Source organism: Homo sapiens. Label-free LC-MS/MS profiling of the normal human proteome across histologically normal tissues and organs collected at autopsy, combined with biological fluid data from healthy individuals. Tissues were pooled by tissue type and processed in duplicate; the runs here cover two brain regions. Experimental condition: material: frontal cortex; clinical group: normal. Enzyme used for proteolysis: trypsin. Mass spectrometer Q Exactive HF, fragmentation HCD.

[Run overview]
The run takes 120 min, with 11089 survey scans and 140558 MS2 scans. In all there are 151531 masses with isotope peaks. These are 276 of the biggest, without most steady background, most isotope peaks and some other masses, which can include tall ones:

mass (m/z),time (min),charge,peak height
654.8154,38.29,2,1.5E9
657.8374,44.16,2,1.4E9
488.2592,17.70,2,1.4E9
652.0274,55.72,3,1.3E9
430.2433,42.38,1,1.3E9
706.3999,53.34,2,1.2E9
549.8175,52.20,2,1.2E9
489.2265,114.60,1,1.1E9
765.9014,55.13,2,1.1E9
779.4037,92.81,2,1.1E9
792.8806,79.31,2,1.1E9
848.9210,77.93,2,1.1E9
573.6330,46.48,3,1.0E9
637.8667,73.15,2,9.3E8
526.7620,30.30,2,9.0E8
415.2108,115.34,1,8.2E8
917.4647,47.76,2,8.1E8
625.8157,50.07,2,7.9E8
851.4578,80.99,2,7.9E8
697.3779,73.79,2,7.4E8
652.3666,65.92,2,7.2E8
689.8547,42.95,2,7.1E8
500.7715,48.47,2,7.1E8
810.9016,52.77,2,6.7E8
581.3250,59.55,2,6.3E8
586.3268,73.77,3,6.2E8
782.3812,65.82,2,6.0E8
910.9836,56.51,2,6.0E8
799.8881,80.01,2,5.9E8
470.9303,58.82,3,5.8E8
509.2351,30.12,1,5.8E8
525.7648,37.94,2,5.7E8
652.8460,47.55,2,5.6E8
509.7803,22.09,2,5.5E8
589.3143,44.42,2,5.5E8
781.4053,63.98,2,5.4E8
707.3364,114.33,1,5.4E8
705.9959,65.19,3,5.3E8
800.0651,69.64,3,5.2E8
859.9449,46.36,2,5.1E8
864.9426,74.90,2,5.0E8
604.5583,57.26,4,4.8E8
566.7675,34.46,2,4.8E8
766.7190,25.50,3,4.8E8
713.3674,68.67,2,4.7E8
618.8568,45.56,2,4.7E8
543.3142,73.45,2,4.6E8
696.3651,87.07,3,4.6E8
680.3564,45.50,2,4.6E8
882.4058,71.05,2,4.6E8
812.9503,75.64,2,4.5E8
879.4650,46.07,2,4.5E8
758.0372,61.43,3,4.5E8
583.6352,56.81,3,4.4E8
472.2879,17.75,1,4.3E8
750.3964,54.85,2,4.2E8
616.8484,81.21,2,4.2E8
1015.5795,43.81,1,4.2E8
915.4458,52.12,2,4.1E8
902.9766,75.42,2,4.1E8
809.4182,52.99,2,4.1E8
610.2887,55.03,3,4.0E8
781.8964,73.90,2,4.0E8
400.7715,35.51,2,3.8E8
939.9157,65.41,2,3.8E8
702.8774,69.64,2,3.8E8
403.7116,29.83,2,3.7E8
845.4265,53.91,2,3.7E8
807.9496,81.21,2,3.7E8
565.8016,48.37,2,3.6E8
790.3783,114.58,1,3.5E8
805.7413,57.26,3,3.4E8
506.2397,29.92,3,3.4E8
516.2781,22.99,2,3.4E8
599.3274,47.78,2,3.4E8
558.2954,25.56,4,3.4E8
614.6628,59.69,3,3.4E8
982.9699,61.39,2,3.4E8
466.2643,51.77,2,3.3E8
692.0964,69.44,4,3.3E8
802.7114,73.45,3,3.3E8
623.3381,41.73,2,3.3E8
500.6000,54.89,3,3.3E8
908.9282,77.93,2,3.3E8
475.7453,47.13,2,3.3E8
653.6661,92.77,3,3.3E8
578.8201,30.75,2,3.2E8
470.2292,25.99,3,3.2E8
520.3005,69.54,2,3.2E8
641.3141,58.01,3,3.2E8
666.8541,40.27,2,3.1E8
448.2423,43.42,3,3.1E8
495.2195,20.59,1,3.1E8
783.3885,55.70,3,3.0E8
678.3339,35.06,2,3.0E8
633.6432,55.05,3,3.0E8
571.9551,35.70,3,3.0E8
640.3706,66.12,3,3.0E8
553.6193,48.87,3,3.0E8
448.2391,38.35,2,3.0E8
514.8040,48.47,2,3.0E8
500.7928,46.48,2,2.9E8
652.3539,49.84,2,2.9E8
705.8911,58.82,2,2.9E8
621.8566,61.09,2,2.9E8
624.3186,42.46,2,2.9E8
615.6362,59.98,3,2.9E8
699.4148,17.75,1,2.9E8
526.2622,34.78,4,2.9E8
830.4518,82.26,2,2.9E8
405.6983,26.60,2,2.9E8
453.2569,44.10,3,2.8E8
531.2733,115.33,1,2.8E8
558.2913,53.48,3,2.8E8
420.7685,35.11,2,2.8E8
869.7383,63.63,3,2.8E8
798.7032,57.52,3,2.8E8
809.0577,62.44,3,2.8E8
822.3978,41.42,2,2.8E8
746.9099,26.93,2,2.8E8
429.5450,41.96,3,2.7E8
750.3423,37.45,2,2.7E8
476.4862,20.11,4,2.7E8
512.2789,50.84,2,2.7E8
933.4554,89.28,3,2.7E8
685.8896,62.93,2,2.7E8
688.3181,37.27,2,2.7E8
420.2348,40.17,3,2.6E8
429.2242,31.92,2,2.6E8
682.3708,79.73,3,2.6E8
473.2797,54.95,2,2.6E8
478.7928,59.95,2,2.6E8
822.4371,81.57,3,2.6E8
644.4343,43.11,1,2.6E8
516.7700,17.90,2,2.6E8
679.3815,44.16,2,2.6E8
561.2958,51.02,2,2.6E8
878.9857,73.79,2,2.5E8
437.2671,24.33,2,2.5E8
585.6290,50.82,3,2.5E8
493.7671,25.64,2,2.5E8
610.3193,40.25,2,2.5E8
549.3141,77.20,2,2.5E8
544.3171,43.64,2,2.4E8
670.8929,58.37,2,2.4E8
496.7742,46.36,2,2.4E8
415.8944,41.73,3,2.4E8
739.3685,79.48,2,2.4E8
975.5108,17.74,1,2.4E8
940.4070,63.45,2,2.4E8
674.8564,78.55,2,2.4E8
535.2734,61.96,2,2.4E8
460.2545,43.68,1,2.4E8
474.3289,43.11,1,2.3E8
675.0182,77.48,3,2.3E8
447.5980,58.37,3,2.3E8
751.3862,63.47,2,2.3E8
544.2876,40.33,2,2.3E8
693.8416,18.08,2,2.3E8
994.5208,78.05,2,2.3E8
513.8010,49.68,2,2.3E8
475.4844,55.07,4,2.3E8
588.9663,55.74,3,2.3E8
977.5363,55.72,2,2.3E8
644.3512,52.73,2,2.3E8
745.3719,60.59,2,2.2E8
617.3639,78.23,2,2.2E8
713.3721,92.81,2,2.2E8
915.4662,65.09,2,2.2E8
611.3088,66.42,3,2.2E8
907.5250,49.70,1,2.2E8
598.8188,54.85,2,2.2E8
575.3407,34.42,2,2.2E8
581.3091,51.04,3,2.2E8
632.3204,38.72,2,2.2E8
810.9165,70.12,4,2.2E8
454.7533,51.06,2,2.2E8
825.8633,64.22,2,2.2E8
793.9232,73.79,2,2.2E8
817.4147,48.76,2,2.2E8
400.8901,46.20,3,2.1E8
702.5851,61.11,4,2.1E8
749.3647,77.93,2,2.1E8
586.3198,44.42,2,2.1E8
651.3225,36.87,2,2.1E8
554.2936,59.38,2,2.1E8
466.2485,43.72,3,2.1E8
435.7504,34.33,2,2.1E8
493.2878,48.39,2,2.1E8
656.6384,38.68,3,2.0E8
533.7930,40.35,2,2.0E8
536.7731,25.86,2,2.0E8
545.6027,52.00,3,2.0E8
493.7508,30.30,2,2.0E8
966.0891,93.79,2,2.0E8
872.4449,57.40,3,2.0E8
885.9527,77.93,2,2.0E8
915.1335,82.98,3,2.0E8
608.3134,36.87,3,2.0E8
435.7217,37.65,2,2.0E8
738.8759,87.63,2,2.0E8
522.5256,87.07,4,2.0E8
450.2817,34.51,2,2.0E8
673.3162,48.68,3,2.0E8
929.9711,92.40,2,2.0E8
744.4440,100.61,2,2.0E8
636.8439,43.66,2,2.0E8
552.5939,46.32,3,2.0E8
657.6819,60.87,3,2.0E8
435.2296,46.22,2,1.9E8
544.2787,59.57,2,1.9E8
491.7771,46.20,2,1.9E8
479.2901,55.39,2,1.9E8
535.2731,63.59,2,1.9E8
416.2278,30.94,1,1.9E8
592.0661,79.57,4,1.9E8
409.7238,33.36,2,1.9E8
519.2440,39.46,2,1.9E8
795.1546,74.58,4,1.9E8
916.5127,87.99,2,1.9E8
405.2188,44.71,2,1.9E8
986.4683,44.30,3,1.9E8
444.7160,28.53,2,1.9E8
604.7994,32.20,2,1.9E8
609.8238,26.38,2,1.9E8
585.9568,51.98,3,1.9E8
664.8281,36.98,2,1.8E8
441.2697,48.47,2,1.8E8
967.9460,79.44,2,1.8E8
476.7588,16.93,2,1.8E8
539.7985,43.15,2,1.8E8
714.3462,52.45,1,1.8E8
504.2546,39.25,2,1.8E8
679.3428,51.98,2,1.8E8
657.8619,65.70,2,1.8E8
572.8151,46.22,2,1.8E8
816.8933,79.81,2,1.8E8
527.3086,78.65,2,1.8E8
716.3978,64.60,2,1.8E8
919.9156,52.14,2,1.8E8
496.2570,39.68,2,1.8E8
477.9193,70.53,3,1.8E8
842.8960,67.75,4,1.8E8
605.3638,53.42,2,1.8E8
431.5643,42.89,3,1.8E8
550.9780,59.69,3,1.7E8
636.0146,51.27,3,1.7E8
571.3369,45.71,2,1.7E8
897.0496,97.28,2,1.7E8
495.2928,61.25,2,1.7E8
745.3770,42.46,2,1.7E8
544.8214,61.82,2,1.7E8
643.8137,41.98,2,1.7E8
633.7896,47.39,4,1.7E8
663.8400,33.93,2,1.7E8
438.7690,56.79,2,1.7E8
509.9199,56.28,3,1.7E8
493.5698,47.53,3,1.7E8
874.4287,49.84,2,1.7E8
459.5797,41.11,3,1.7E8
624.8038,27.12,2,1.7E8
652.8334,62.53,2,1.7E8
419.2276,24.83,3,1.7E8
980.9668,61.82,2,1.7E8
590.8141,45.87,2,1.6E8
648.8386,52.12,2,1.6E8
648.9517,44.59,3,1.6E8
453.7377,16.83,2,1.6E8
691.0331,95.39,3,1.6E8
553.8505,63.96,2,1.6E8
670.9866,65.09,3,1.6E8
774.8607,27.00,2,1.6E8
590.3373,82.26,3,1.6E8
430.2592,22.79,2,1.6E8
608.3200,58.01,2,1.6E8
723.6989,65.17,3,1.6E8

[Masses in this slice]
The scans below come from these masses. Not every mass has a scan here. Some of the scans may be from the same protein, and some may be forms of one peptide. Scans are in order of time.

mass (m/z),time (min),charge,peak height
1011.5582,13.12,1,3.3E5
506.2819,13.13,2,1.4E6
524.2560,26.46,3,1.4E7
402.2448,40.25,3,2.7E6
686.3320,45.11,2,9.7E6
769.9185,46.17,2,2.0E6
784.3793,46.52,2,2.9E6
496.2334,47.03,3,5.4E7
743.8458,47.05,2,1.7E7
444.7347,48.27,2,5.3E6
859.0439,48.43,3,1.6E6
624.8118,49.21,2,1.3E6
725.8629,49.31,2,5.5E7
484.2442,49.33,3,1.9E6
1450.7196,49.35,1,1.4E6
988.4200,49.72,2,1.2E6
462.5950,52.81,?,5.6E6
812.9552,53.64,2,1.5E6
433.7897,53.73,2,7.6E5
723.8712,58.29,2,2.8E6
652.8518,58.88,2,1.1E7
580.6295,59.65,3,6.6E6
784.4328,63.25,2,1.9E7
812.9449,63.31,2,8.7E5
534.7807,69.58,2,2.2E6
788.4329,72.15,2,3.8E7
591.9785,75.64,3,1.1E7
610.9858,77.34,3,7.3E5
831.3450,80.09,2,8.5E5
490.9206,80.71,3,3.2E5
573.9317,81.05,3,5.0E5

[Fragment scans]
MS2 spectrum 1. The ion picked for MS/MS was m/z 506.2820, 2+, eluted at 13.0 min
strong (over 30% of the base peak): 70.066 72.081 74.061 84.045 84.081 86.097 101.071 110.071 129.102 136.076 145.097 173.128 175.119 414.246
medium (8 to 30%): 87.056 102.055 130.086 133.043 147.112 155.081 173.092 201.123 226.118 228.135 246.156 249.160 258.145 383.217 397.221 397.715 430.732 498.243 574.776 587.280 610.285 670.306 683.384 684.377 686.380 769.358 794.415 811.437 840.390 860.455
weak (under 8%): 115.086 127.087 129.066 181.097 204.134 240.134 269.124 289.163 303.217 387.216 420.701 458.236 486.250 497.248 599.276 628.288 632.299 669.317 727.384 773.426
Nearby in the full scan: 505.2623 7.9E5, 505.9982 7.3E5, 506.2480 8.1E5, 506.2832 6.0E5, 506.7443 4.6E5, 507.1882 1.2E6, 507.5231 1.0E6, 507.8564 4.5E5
Ranked matches: {"TVQSHLAAGK": "90%"}
From: Isoform 2 of Synaptotagmin-7 (SYT7, O43581-2) (or a close relative)
Identified fragments:
72.081	imm. V
74.061	a1
84.045	imm. Q-NH3
84.081	imm. K-NH3
86.097	imm. L/I
101.071	imm. Q
110.071	imm. H
129.102	y1-H2O
130.086	y1-NH3
147.112	y1
173.128	a2
201.123	b2
204.134	y2
258.145	y3-NH3
397.221	y8-H2O^2
397.715	y8-NH3^2
683.384	y7
794.415	y8-NH3
811.437	y8

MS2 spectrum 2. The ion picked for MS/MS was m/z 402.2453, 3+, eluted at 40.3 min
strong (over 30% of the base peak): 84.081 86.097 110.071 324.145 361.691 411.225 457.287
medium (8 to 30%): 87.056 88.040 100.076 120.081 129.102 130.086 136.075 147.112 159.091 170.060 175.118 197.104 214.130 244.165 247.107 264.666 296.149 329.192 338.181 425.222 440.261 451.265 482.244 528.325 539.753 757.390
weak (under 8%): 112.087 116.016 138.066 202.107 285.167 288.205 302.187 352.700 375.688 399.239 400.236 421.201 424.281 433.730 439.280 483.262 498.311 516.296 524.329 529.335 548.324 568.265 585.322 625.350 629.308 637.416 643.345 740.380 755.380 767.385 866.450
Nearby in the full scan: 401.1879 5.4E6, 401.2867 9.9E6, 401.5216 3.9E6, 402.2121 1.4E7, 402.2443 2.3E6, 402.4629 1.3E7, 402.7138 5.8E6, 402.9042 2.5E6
Ranked matches: {"NKDPILHVLR": "95%"}
From: Methyltransferase-like 26 (METTL26, Q96S19)
Identified fragments:
84.081	imm. K-NH3
86.097	imm. L/I
87.056	a1
88.040	imm. D
110.071	imm. H
112.087	imm. R-NH3
175.118	y1
288.205	y2
424.281	y7^2
524.329	y4
637.416	y5

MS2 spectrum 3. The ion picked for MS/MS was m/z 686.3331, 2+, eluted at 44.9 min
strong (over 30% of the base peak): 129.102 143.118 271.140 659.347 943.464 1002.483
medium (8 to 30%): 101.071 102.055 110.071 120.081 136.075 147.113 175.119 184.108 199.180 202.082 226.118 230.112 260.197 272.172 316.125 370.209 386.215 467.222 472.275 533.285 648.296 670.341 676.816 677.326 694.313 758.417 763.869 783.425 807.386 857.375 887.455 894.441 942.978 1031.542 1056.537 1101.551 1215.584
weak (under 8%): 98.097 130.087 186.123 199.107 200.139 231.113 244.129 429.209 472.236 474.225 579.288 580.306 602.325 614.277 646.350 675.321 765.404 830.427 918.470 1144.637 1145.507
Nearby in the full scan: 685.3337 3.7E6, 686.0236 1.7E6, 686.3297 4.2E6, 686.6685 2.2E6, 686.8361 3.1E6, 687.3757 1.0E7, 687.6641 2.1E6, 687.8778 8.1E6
Ranked matches: {"SNNLC[Carbamidomethyl]LHFNPR": "99%"}
From: Galectin-1 (LGALS1, P09382)
Identified fragments:
110.071	imm. H
120.081	imm. F
175.119	y1
202.082	b2
272.172	y2
316.125	b3
386.215	y3
429.209	b4
472.236	y7^2
533.285	y4
670.341	y5
677.326	prec-H2O^2
783.425	y6
943.464	y7
1056.537	y8

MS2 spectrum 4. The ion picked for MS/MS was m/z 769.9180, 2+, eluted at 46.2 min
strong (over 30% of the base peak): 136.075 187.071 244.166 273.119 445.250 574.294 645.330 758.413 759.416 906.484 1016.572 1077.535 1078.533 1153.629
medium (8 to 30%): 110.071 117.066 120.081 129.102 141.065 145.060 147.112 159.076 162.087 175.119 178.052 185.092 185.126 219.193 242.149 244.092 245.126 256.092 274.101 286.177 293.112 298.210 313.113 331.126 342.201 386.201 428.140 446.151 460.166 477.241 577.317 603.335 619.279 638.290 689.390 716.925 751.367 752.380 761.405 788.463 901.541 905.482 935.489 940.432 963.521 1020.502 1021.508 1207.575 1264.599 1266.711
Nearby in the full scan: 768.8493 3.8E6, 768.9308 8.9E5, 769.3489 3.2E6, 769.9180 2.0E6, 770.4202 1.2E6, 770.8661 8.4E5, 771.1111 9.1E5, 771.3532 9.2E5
Ranked matches: {"[Carbamidomethyl]-SQIHDIVLVGGSTR": "40%"}
From: Heat shock cognate 71 kDa protein (HSPA8, P11142), if the peptide is right
Identified fragments:
110.071	imm. H
117.066	a1
145.060	b1
175.119	y1
245.126	a2
256.092	b2-NH3
273.119	b2
386.201	b3
477.241	y5
577.317	y11^2
638.290	b5
689.390	y7
751.367	b6
761.405	prec-NH3^2
788.463	y8
901.541	y9
963.521	b8
1016.572	y10
1153.629	y11
1266.711	y12

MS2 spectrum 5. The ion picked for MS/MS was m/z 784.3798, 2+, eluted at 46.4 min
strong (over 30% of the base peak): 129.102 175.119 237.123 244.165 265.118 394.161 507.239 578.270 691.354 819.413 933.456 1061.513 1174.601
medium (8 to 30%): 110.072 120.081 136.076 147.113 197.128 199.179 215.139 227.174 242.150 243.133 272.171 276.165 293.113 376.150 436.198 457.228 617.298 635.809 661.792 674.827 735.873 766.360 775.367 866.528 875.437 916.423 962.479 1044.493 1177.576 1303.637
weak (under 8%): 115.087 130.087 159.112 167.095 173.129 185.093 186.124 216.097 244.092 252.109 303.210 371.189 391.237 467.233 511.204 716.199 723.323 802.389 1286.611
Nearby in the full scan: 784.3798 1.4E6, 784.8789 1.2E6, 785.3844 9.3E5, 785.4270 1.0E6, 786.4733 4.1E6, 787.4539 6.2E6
Ranked matches: {"TYELQNQLAAC[Carbamidomethyl]TR": "99%"}
From: Fibronectin type III and SPRY domain-containing protein 1 (FSD1, Q9BTV5)
Identified fragments:
136.076	imm. Y
175.119	y1
215.139	internal-EL-CO
237.123	a2
242.150	internal-LQ
243.133	internal-EL
265.118	b2
276.165	y2
293.113	internal-YE
371.189	internal-ELQ
376.150	b3-H2O
394.161	b3
436.198	y3
467.233	y8^2
507.239	b4
578.270	y5
617.298	b5-H2O
691.354	y6
775.367	prec-H2O^2
802.389	y7-NH3
819.413	y7
916.423	y8-NH3
933.456	y8
1044.493	b9-NH3
1061.513	b9
1174.601	y10
1286.611	y11-NH3
1303.637	y11

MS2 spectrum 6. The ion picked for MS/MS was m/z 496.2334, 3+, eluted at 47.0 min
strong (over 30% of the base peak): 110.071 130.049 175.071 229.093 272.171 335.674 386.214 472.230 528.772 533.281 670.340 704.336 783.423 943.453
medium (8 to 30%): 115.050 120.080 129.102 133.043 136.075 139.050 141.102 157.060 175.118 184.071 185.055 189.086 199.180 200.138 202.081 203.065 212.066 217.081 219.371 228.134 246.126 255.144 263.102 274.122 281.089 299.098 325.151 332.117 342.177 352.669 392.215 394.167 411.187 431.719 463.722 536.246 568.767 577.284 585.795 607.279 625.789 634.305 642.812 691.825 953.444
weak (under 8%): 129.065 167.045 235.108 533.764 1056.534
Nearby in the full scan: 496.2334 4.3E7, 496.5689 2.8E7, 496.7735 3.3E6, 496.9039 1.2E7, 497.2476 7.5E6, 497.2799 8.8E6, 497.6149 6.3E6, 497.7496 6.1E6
Compared with scan 3, the neutral mass is about 115.03 Da heavier. Recurring here: that scan's y2, y3, y4, y5, y6, y7, y7^2 and y8.
Ranked matches: {"DSNNLC[Carbamidomethyl]LHFNPR": "99%"}
From: Galectin-1 (LGALS1, P09382)
Identified fragments:
110.071	imm. H
120.080	imm. F
133.043	imm. C(cam)
175.071	a2
175.118	y1
184.071	internal-SN-H2O
185.055	b2-H2O
200.138	internal-NL-CO
202.081	internal-SN
203.065	b2
228.134	internal-NL
229.093	internal-NN
246.126	internal-LC[Carbamidomethyl]-CO
255.144	y2-NH3
272.171	y2
274.122	internal-LC[Carbamidomethyl]
299.098	b3-H2O
335.674	y5^2
342.177	internal-NNL
386.214	y3
392.215	y6^2
463.722	y7-NH3^2
472.230	y7^2
528.772	y8^2
533.281	y4
577.284	y9-NH3^2
585.795	y9^2
634.305	y10-NH3^2
642.812	y10^2
670.340	y5
783.423	y6
943.453	y7
1056.534	y8

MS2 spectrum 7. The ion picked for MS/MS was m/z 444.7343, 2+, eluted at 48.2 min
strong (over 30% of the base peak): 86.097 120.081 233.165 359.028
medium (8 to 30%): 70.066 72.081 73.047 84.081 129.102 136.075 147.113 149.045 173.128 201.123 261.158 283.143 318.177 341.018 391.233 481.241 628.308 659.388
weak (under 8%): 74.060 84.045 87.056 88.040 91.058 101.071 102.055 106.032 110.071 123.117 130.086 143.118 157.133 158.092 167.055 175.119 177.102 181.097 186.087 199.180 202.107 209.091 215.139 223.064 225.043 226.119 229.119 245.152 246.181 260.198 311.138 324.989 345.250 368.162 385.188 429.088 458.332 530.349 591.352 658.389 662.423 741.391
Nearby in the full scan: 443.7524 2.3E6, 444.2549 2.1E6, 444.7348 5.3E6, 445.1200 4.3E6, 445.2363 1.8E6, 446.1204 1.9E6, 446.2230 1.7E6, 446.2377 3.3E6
Ranked matches: {"FIFYGNK": "85%"}
From: AP-2 complex subunit alpha-2 (AP2A2, O94973)
Identified fragments:
84.081	imm. K-NH3
86.097	imm. L/I
87.056	imm. N
120.081	imm. F
129.102	y1-H2O
130.086	y1-NH3
136.075	imm. Y
147.113	y1
233.165	a2
261.158	b2
283.143	internal-FY-CO
311.138	internal-FY
318.177	y3
368.162	internal-FYG
481.241	y4
628.308	b5
741.391	y6

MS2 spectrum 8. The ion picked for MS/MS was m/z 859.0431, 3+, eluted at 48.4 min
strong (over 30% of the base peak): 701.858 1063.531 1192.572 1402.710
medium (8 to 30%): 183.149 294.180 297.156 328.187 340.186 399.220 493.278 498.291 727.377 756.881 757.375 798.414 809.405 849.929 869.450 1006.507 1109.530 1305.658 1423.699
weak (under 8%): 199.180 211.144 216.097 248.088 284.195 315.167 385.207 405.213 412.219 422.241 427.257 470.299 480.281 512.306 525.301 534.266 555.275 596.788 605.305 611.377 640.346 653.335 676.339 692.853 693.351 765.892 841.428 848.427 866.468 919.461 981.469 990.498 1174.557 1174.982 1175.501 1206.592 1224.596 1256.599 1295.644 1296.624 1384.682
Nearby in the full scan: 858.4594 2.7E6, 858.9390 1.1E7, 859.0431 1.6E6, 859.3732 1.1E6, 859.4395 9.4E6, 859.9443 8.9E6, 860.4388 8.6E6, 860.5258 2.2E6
Ranked matches: {"IISC[Carbamidomethyl]ANC[Carbamidomethyl]AENEEGC[Carbamidomethyl]TPLHLAC[Carbamidomethyl]R": "60%"}
From: 85/88 kDa calcium-independent phospholipase A2 (PLA2G6, O60733), if the peptide is right
Identified fragments:
199.180	a2
385.207	y6^2
555.275	y9-H2O^2
866.468	y7
1109.530	y9-H2O
1174.982	y20^2

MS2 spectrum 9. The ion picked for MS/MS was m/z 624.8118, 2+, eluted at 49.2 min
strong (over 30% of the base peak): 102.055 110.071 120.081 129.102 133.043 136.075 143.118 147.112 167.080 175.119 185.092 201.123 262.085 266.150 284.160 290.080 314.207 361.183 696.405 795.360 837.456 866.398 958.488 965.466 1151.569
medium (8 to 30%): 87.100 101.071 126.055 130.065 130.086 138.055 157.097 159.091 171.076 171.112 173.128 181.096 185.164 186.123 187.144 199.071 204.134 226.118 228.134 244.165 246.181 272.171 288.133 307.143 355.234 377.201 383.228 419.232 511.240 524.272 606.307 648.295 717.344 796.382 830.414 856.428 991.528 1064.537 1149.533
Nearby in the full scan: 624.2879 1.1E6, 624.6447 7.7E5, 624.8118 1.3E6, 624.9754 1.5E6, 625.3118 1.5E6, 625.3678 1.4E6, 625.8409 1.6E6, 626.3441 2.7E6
Ranked matches: {"PSVVAFTADGER": "99%"}
From: Stress-70 protein, mitochondrial (HSPA9, P38646)
Identified fragments:
102.055	imm. E
120.081	imm. F
157.097	a2
167.080	b2-H2O
175.119	y1
185.092	b2
266.150	b3-H2O
284.160	b3
355.234	a4
361.183	y3
383.228	b4
648.295	y6
795.360	y7
866.398	y8
965.466	y9
1064.537	y10
1151.569	y11

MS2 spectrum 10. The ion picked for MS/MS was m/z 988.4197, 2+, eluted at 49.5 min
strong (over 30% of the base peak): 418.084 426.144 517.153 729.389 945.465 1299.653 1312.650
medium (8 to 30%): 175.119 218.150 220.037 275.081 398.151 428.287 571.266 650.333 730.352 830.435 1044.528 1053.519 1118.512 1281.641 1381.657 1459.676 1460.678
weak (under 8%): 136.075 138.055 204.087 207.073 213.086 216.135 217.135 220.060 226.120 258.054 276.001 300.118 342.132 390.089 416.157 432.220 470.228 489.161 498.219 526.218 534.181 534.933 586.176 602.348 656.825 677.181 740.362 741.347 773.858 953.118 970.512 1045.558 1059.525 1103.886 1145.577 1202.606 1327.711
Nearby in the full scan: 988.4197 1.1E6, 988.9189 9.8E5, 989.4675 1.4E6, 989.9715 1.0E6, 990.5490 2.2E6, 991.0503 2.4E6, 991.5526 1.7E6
Ranked matches: {"C[Carbamidomethyl]N[Ammonia-loss]C[Carbamidomethyl]VC[Carbamidomethyl]PGTVDTPSLQER": "75%"}
From: Dehydrogenase/reductase SDR family member 6 (BDH2, Q9BUT1), if the peptide is right
Identified fragments:
175.119	y1
258.054	b2
390.089	a3
416.157	internal-C[Carbamidomethyl]PGT
418.084	b3
432.220	y3
470.228	internal-PGTVD
489.161	a4
517.153	b4
650.333	y12^2
677.181	b5
729.389	y6
730.352	y13^2
830.435	y7
945.465	y8
1044.528	y9
1145.577	y10
1202.606	y11
1281.641	y12-H2O
1299.653	y12
1459.676	y13
1460.678	y13 iso1

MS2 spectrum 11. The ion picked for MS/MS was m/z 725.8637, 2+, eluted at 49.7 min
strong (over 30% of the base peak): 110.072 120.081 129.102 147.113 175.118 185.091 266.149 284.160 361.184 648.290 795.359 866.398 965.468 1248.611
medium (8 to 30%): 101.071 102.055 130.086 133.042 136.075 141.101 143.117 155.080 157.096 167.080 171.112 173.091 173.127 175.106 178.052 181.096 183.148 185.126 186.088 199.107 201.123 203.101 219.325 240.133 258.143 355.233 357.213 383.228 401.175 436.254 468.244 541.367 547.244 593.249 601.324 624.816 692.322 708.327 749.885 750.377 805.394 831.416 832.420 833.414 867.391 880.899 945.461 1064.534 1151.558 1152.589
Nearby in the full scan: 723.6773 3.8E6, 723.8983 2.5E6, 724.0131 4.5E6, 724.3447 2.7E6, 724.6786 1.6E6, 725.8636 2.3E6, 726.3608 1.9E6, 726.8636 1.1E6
Relative to scan 9, the neutral mass is about 202.10 Da heavier. Shared peaks include that scan's y1, y3, y6, y7, y8, y9, y10 and y11.
Ranked matches: {"TTPSVVAFTADGER": "99%"}
From: Stress-70 protein, mitochondrial (HSPA9, P38646)
Identified fragments:
102.055	imm. E
120.081	imm. F
143.117	internal-VA-CO
155.080	internal-TA-H2O
171.112	internal-VA
173.091	internal-TA
175.106	a2
175.118	y1
181.096	internal-TP-H2O
185.091	b2-H2O
199.107	internal-TP
203.101	b2
266.149	internal-PSV-H2O
284.160	internal-PSV
357.213	internal-SVVA
361.184	y3
383.228	internal-PSVV
468.244	b5-H2O
547.244	y5
624.816	y12^2
648.290	y6
795.359	y7
866.398	y8
965.468	y9
1064.534	y10
1151.558	y11
1248.611	y12

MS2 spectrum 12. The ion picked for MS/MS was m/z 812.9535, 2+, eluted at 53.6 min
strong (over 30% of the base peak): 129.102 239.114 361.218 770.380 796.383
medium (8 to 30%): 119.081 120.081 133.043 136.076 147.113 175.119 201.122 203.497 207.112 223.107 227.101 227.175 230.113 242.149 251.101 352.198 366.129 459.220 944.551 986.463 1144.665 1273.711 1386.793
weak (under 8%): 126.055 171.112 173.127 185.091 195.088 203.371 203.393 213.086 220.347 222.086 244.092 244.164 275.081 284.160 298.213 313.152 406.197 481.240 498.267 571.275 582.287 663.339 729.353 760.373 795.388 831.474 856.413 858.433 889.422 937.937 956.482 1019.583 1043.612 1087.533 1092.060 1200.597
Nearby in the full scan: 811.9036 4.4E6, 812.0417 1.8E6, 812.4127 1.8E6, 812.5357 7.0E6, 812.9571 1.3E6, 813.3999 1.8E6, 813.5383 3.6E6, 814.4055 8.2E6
Ranked matches: {"THIETVINALKTER": "99%"}
From: AP-2 complex subunit alpha-2 (AP2A2, O94973)
Identified fragments:
175.119	y1
239.114	b2
352.198	b3
481.240	b4
582.287	b5
663.339	b6-H2O
831.474	y7
944.551	y8
1043.612	y9
1144.665	y10
1273.711	y11
1386.793	y12

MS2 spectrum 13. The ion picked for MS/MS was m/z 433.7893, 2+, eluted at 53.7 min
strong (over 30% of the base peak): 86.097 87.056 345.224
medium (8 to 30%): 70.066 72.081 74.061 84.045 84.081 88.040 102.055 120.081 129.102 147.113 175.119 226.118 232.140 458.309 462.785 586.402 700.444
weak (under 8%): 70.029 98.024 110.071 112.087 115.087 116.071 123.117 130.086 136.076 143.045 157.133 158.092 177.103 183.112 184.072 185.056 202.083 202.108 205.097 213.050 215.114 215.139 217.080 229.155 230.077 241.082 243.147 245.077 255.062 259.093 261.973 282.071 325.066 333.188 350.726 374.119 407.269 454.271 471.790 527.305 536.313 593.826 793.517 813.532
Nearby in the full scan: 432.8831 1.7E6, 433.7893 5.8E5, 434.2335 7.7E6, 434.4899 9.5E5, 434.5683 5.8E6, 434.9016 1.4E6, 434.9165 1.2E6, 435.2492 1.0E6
Ranked matches: unassigned

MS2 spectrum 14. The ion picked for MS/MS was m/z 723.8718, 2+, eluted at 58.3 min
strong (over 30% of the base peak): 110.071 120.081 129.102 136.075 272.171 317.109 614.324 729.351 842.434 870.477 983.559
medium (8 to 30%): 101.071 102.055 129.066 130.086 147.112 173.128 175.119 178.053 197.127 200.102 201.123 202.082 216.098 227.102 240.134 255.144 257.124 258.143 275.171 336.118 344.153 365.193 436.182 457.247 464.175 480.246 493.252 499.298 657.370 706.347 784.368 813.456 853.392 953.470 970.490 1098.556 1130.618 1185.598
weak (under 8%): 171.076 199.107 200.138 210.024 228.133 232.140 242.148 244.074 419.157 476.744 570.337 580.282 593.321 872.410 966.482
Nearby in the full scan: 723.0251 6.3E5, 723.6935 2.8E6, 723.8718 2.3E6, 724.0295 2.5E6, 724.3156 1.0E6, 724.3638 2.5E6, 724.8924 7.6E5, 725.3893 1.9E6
Ranked matches: {"SNDFIGGVSLGPGAR": "99%"}
From: Double C2-like domain-containing protein alpha (DOC2A, Q14183)
Identified fragments:
120.081	imm. F
175.119	y1
202.082	b2
228.133	internal-IGG
240.134	internal-SLG-H2O
258.143	internal-SLG
317.109	b3
436.182	a4
457.247	y5
464.175	b4
570.337	y6
614.324	y13-H2O^2
657.370	y7
813.456	y9
870.477	y10
983.559	y11
1130.618	y12

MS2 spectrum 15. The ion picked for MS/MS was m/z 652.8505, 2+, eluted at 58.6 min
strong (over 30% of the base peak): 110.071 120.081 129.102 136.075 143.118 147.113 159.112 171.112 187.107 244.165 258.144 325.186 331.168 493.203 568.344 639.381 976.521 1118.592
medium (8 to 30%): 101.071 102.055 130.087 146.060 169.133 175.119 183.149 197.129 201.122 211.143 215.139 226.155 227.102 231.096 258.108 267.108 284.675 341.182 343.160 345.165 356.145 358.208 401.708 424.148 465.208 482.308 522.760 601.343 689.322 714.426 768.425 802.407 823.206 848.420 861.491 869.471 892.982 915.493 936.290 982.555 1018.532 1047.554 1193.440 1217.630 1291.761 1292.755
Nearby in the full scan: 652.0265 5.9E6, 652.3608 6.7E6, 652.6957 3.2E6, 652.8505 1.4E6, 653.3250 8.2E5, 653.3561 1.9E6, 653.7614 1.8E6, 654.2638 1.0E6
Ranked matches: {"SVAADFIQQGIR": "99%"}
From: Dehydrogenase/reductase SDR family member 6 (BDH2, Q9BUT1)
Identified fragments:
101.071	imm. Q
120.081	imm. F
159.112	a2
175.119	y1
187.107	b2
258.108	internal-AAD
258.144	b3
601.343	y5
714.426	y6
861.491	y7
976.521	y8
1047.554	y9
1118.592	y10
Likely interfering peptide: VAPEEHPVLLTEAPLNPK (3+, m/z 652.03): y1 147.113, b2 171.112, y2 244.165, y3 358.208, y5 568.344, y6 639.381, y7 768.425, y8 869.471, y9 982.555, y12 1291.761

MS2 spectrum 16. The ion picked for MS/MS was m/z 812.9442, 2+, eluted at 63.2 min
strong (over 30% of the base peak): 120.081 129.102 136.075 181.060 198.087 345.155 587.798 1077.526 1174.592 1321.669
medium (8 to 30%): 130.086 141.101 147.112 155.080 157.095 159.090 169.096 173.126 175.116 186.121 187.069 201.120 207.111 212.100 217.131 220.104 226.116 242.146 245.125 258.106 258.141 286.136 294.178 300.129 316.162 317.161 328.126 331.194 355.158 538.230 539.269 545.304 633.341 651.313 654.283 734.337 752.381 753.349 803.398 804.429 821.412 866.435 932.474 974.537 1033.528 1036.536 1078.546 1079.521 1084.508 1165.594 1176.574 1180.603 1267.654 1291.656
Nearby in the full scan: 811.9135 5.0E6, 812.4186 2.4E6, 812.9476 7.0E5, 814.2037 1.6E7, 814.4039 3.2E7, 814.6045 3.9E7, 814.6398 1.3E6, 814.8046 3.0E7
Ranked matches: {"[Carbamidomethyl]-GGQTHLGLPVFNTVK": "25%"}
From: Succinate--CoA ligase [ADP/GDP-forming] subunit alpha, mitochondrial (SUCLG1, P53597), if the peptide is right
Identified fragments:
120.081	imm. F
129.102	y1-H2O
130.086	y1-NH3
147.112	y1
300.129	b3
538.230	b5
651.313	b6
803.398	b8-H2O
804.429	prec-NH3^2
821.412	b8
974.537	y9

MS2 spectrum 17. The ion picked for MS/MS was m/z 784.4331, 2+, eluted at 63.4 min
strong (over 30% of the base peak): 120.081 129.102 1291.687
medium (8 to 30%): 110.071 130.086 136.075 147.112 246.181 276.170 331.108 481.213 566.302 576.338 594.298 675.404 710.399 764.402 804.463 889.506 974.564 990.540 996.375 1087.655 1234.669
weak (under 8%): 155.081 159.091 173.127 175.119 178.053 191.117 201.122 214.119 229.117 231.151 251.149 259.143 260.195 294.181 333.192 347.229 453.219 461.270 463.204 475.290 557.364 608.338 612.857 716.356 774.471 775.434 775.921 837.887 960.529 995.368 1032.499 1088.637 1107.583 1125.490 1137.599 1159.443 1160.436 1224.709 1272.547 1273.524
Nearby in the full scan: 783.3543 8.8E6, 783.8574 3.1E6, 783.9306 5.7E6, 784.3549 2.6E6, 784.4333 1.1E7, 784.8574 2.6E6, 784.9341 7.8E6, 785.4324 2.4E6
Ranked matches: {"GGQTHLGLPVFNTVK": "99%"}
From: Succinate--CoA ligase [ADP/GDP-forming] subunit alpha, mitochondrial (SUCLG1, P53597)
Identified fragments:
110.071	imm. H
120.081	imm. F
129.102	y1-H2O
130.086	y1-NH3
147.112	y1
246.181	y2
347.229	y3
453.219	a5
461.270	y4
463.204	b5-H2O
481.213	b5
566.302	a6
594.298	b6
608.338	y5
612.857	y11^2
764.402	b8
775.921	prec-NH3^2
804.463	y7
960.529	b10
974.564	y9
1087.655	y10
1107.583	b11
1224.709	y11

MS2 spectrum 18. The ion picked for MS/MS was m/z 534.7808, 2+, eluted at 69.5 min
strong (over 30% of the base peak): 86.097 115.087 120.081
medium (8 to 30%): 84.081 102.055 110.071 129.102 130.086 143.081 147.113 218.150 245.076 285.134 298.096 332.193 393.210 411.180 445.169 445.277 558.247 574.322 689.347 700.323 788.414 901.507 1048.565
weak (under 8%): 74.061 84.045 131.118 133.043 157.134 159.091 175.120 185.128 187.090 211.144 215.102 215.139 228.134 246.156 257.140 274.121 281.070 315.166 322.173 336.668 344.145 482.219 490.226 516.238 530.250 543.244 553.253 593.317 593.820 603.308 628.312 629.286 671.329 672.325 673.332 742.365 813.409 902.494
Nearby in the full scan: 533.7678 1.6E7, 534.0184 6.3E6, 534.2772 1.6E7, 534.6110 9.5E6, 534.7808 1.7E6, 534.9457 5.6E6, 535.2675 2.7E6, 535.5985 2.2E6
Ranked matches: {"KADLENHNK": "35%"}
From: E3 ubiquitin-protein ligase HERC2 (HERC2, O95714), if the peptide is right
Identified fragments:
84.045	imm. E-H2O
84.081	imm. K-NH3
86.097	imm. L/I
102.055	imm. E
110.071	imm. H
129.102	y1-H2O
130.086	y1-NH3
147.113	y1
315.166	b3
671.329	b6
Likely interfering peptide: AALC[Carbamidomethyl]HFIVDELNAK (3+, m/z 534.28): b2 143.081, y2 218.150, y3 332.193, y4 445.277, b5 553.253, y5 574.322, y6 689.347, b6 700.323, y7 788.414, b7 813.409, y9 1048.565

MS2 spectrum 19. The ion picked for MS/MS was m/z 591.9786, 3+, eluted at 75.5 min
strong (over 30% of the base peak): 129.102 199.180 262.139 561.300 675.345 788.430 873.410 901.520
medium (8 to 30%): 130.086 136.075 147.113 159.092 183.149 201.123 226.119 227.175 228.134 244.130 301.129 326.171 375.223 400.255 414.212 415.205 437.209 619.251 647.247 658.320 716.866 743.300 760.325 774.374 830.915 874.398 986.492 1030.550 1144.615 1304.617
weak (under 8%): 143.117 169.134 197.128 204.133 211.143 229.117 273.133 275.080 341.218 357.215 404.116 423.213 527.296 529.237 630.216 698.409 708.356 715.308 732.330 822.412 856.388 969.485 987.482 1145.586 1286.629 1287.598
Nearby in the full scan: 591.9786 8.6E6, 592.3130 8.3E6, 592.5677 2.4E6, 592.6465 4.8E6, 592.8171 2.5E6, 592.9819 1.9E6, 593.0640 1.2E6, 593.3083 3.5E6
Ranked matches: {"ILDKC[Carbamidomethyl]NEIINWLDK": "99%"}
From: Heat shock cognate 71 kDa protein (HSPA8, P11142)
Identified fragments:
129.102	y1-H2O
130.086	y1-NH3
147.113	y1
159.092	imm. W
199.180	a2
201.123	internal-LD-CO
227.175	b2
228.134	internal-IN
229.117	internal-LD
244.130	y2-H2O
262.139	y2
273.133	internal-NW-CO
275.080	internal-C[Carbamidomethyl]N
301.129	internal-NW
341.218	internal-IIN
357.215	y3-H2O
375.223	y3
414.212	internal-INW
437.209	b7^2
527.296	internal-IINW
529.237	internal-NWLD
561.300	y4
658.320	y5-NH3
675.345	y5
708.356	y11-NH3^2
716.866	y11^2
774.374	y12^2
788.430	y6
822.412	y13-NH3^2
830.915	y13^2
856.388	b7-NH3
873.410	b7
901.520	y7
986.492	b8
1030.550	y8
1144.615	y9
1286.629	y10-H2O
1287.598	y10-NH3
1304.617	y10

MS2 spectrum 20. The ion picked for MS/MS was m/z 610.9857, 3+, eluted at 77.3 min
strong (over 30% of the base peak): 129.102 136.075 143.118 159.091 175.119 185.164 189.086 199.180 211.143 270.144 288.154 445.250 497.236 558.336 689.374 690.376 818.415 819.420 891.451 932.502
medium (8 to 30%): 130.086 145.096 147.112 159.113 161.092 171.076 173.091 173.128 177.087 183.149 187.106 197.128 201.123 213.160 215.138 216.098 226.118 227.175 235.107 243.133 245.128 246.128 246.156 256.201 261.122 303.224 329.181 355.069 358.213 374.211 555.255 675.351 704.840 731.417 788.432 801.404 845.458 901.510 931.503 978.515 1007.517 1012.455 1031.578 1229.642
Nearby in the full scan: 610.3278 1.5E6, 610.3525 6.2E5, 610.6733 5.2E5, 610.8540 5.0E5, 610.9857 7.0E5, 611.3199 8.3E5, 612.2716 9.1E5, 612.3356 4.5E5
Ranked matches: {"[Carbamidomethyl]-ILDKC[Carbamidomethyl]NEIINWLDK": "20%", "ILDK[Carbamidomethyl]C[Carbamidomethyl]NEIINWLDK": "10%"}
The site of the modification is ambiguous.
From: Heat shock cognate 71 kDa protein (HSPA8, P11142), if the peptide is right
Identified fragments, taking the likeliest candidate:
129.102	y1-H2O
130.086	y1-NH3
143.118	a1
147.112	y1
159.091	imm. W
256.201	a2
675.351	y5
788.432	y6
801.404	b6
901.510	y7

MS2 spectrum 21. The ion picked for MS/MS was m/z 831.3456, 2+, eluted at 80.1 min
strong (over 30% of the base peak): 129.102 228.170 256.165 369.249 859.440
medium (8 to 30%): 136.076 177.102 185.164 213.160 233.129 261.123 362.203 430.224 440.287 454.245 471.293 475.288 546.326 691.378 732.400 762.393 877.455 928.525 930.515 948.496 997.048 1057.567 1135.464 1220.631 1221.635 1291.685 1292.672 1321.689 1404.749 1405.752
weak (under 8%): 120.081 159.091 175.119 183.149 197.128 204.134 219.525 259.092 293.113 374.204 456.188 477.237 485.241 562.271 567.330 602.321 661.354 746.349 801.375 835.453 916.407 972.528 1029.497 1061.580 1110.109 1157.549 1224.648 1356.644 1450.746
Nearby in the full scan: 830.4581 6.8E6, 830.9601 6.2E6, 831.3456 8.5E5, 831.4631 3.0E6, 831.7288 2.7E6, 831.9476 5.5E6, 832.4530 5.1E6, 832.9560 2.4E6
Ranked matches: {"APGWDPLC[Carbamidomethyl]WDEC[Carbamidomethyl]R": "30%"}
From: IgGFc-binding protein (FCGBP, Q9Y6R7), if the peptide is right
Identified fragments:
159.091	imm. W
175.119	y1
1135.464	y8

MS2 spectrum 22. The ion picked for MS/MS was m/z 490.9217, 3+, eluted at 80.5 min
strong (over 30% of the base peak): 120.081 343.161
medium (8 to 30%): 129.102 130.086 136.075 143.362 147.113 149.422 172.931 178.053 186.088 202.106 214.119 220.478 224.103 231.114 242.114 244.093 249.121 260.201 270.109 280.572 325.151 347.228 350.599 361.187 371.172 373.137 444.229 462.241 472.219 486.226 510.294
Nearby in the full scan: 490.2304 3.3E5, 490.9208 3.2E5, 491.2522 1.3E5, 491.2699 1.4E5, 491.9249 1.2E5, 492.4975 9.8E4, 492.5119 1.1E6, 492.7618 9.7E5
Ranked matches: {"NEEIQSFIYSLK": "99%"}
From: Fibronectin type III and SPRY domain-containing protein 1 (FSD1, Q9BTV5)
Identified fragments:
120.081	imm. F
129.102	y1-H2O
130.086	y1-NH3
136.075	imm. Y
147.113	y1
244.093	b2
260.201	y2
347.228	y3
373.137	b3
486.226	b4
510.294	y4

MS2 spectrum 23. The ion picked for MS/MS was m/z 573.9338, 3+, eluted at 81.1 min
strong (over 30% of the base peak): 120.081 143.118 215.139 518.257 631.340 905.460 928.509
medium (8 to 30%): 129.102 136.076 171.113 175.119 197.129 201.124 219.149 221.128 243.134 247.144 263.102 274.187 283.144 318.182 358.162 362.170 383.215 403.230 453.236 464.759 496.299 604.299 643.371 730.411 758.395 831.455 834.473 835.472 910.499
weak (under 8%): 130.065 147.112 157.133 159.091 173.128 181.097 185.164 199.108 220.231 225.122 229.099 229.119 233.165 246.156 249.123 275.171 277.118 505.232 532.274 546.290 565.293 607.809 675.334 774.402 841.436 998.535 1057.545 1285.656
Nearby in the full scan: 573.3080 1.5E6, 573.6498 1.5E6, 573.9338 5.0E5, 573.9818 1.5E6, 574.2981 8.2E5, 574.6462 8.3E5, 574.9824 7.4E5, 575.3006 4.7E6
Ranked matches: unassigned

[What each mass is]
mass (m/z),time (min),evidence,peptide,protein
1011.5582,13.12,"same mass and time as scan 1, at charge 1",TVQSHLAAGK,SYT7 (or a close relative)
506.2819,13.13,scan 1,TVQSHLAAGK,SYT7 (or a close relative)
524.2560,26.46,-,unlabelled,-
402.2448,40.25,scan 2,NKDPILHVLR,METTL26
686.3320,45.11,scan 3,SNNLC[Carbamidomethyl]LHFNPR,LGALS1
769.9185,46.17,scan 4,[Carbamidomethyl]-SQIHDIVLVGGSTR (only a guess),"HSPA8, if the peptide is right"
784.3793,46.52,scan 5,TYELQNQLAAC[Carbamidomethyl]TR,FSD1
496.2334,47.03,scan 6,DSNNLC[Carbamidomethyl]LHFNPR,LGALS1
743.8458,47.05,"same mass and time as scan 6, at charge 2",DSNNLC[Carbamidomethyl]LHFNPR,LGALS1
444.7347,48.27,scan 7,FIFYGNK,AP2A2
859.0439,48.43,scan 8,IISC[Carbamidomethyl]ANC[Carbamidomethyl]AENEEGC[Carbamidomethyl]TPLHLAC[Carbamidomethyl]R (uncertain),"PLA2G6, if the peptide is right"
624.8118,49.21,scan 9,PSVVAFTADGER,HSPA9
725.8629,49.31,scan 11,TTPSVVAFTADGER,HSPA9
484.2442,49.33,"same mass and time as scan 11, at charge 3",TTPSVVAFTADGER,HSPA9
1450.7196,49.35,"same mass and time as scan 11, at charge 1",TTPSVVAFTADGER,HSPA9
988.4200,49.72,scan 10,C[Carbamidomethyl]N[Ammonia-loss]C[Carbamidomethyl]VC[Carbamidomethyl]PGTVDTPSLQER (uncertain),"BDH2, if the peptide is right"
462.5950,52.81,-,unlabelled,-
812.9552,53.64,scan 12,THIETVINALKTER,AP2A2
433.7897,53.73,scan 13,unlabelled,-
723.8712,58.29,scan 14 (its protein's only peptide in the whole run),SNDFIGGVSLGPGAR,DOC2A (rests on one peptide)
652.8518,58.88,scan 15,SVAADFIQQGIR,BDH2
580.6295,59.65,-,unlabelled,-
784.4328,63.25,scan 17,GGQTHLGLPVFNTVK,SUCLG1
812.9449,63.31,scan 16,[Carbamidomethyl]-GGQTHLGLPVFNTVK (only a guess),"SUCLG1, if the peptide is right"
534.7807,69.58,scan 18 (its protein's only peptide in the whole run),KADLENHNK (only a guess),"HERC2, if the peptide is right (rests on one peptide)"
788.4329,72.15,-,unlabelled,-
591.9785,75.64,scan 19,ILDKC[Carbamidomethyl]NEIINWLDK,HSPA8
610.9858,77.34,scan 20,[Carbamidomethyl]-ILDKC[Carbamidomethyl]NEIINWLDK (only a guess),"HSPA8, if the peptide is right"
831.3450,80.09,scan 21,APGWDPLC[Carbamidomethyl]WDEC[Carbamidomethyl]R (only a guess),"FCGBP, if the peptide is right"
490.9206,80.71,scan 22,NEEIQSFIYSLK,FSD1
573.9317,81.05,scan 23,unlabelled,-

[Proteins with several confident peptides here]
- Scans 3 and 6: 2 peptides of Galectin-1 (LGALS1, P09382). These scans cover residues 38-49 of its 135 residues.
- Scans 5 and 22: 2 peptides of Fibronectin type III and SPRY domain-containing protein 1 (FSD1, Q9BTV5). These scans cover residues 19-30 and 77-89 of its 496 residues.
- Scans 7 and 12: 2 peptides of AP-2 complex subunit alpha-2 (AP2A2, O94973). These scans cover residues 367-380 and 739-745 of its 939 residues.
- Scans 9 and 11: 2 peptides of Stress-70 protein, mitochondrial (HSPA9, P38646). These scans cover residues 86-99 of its 679 residues.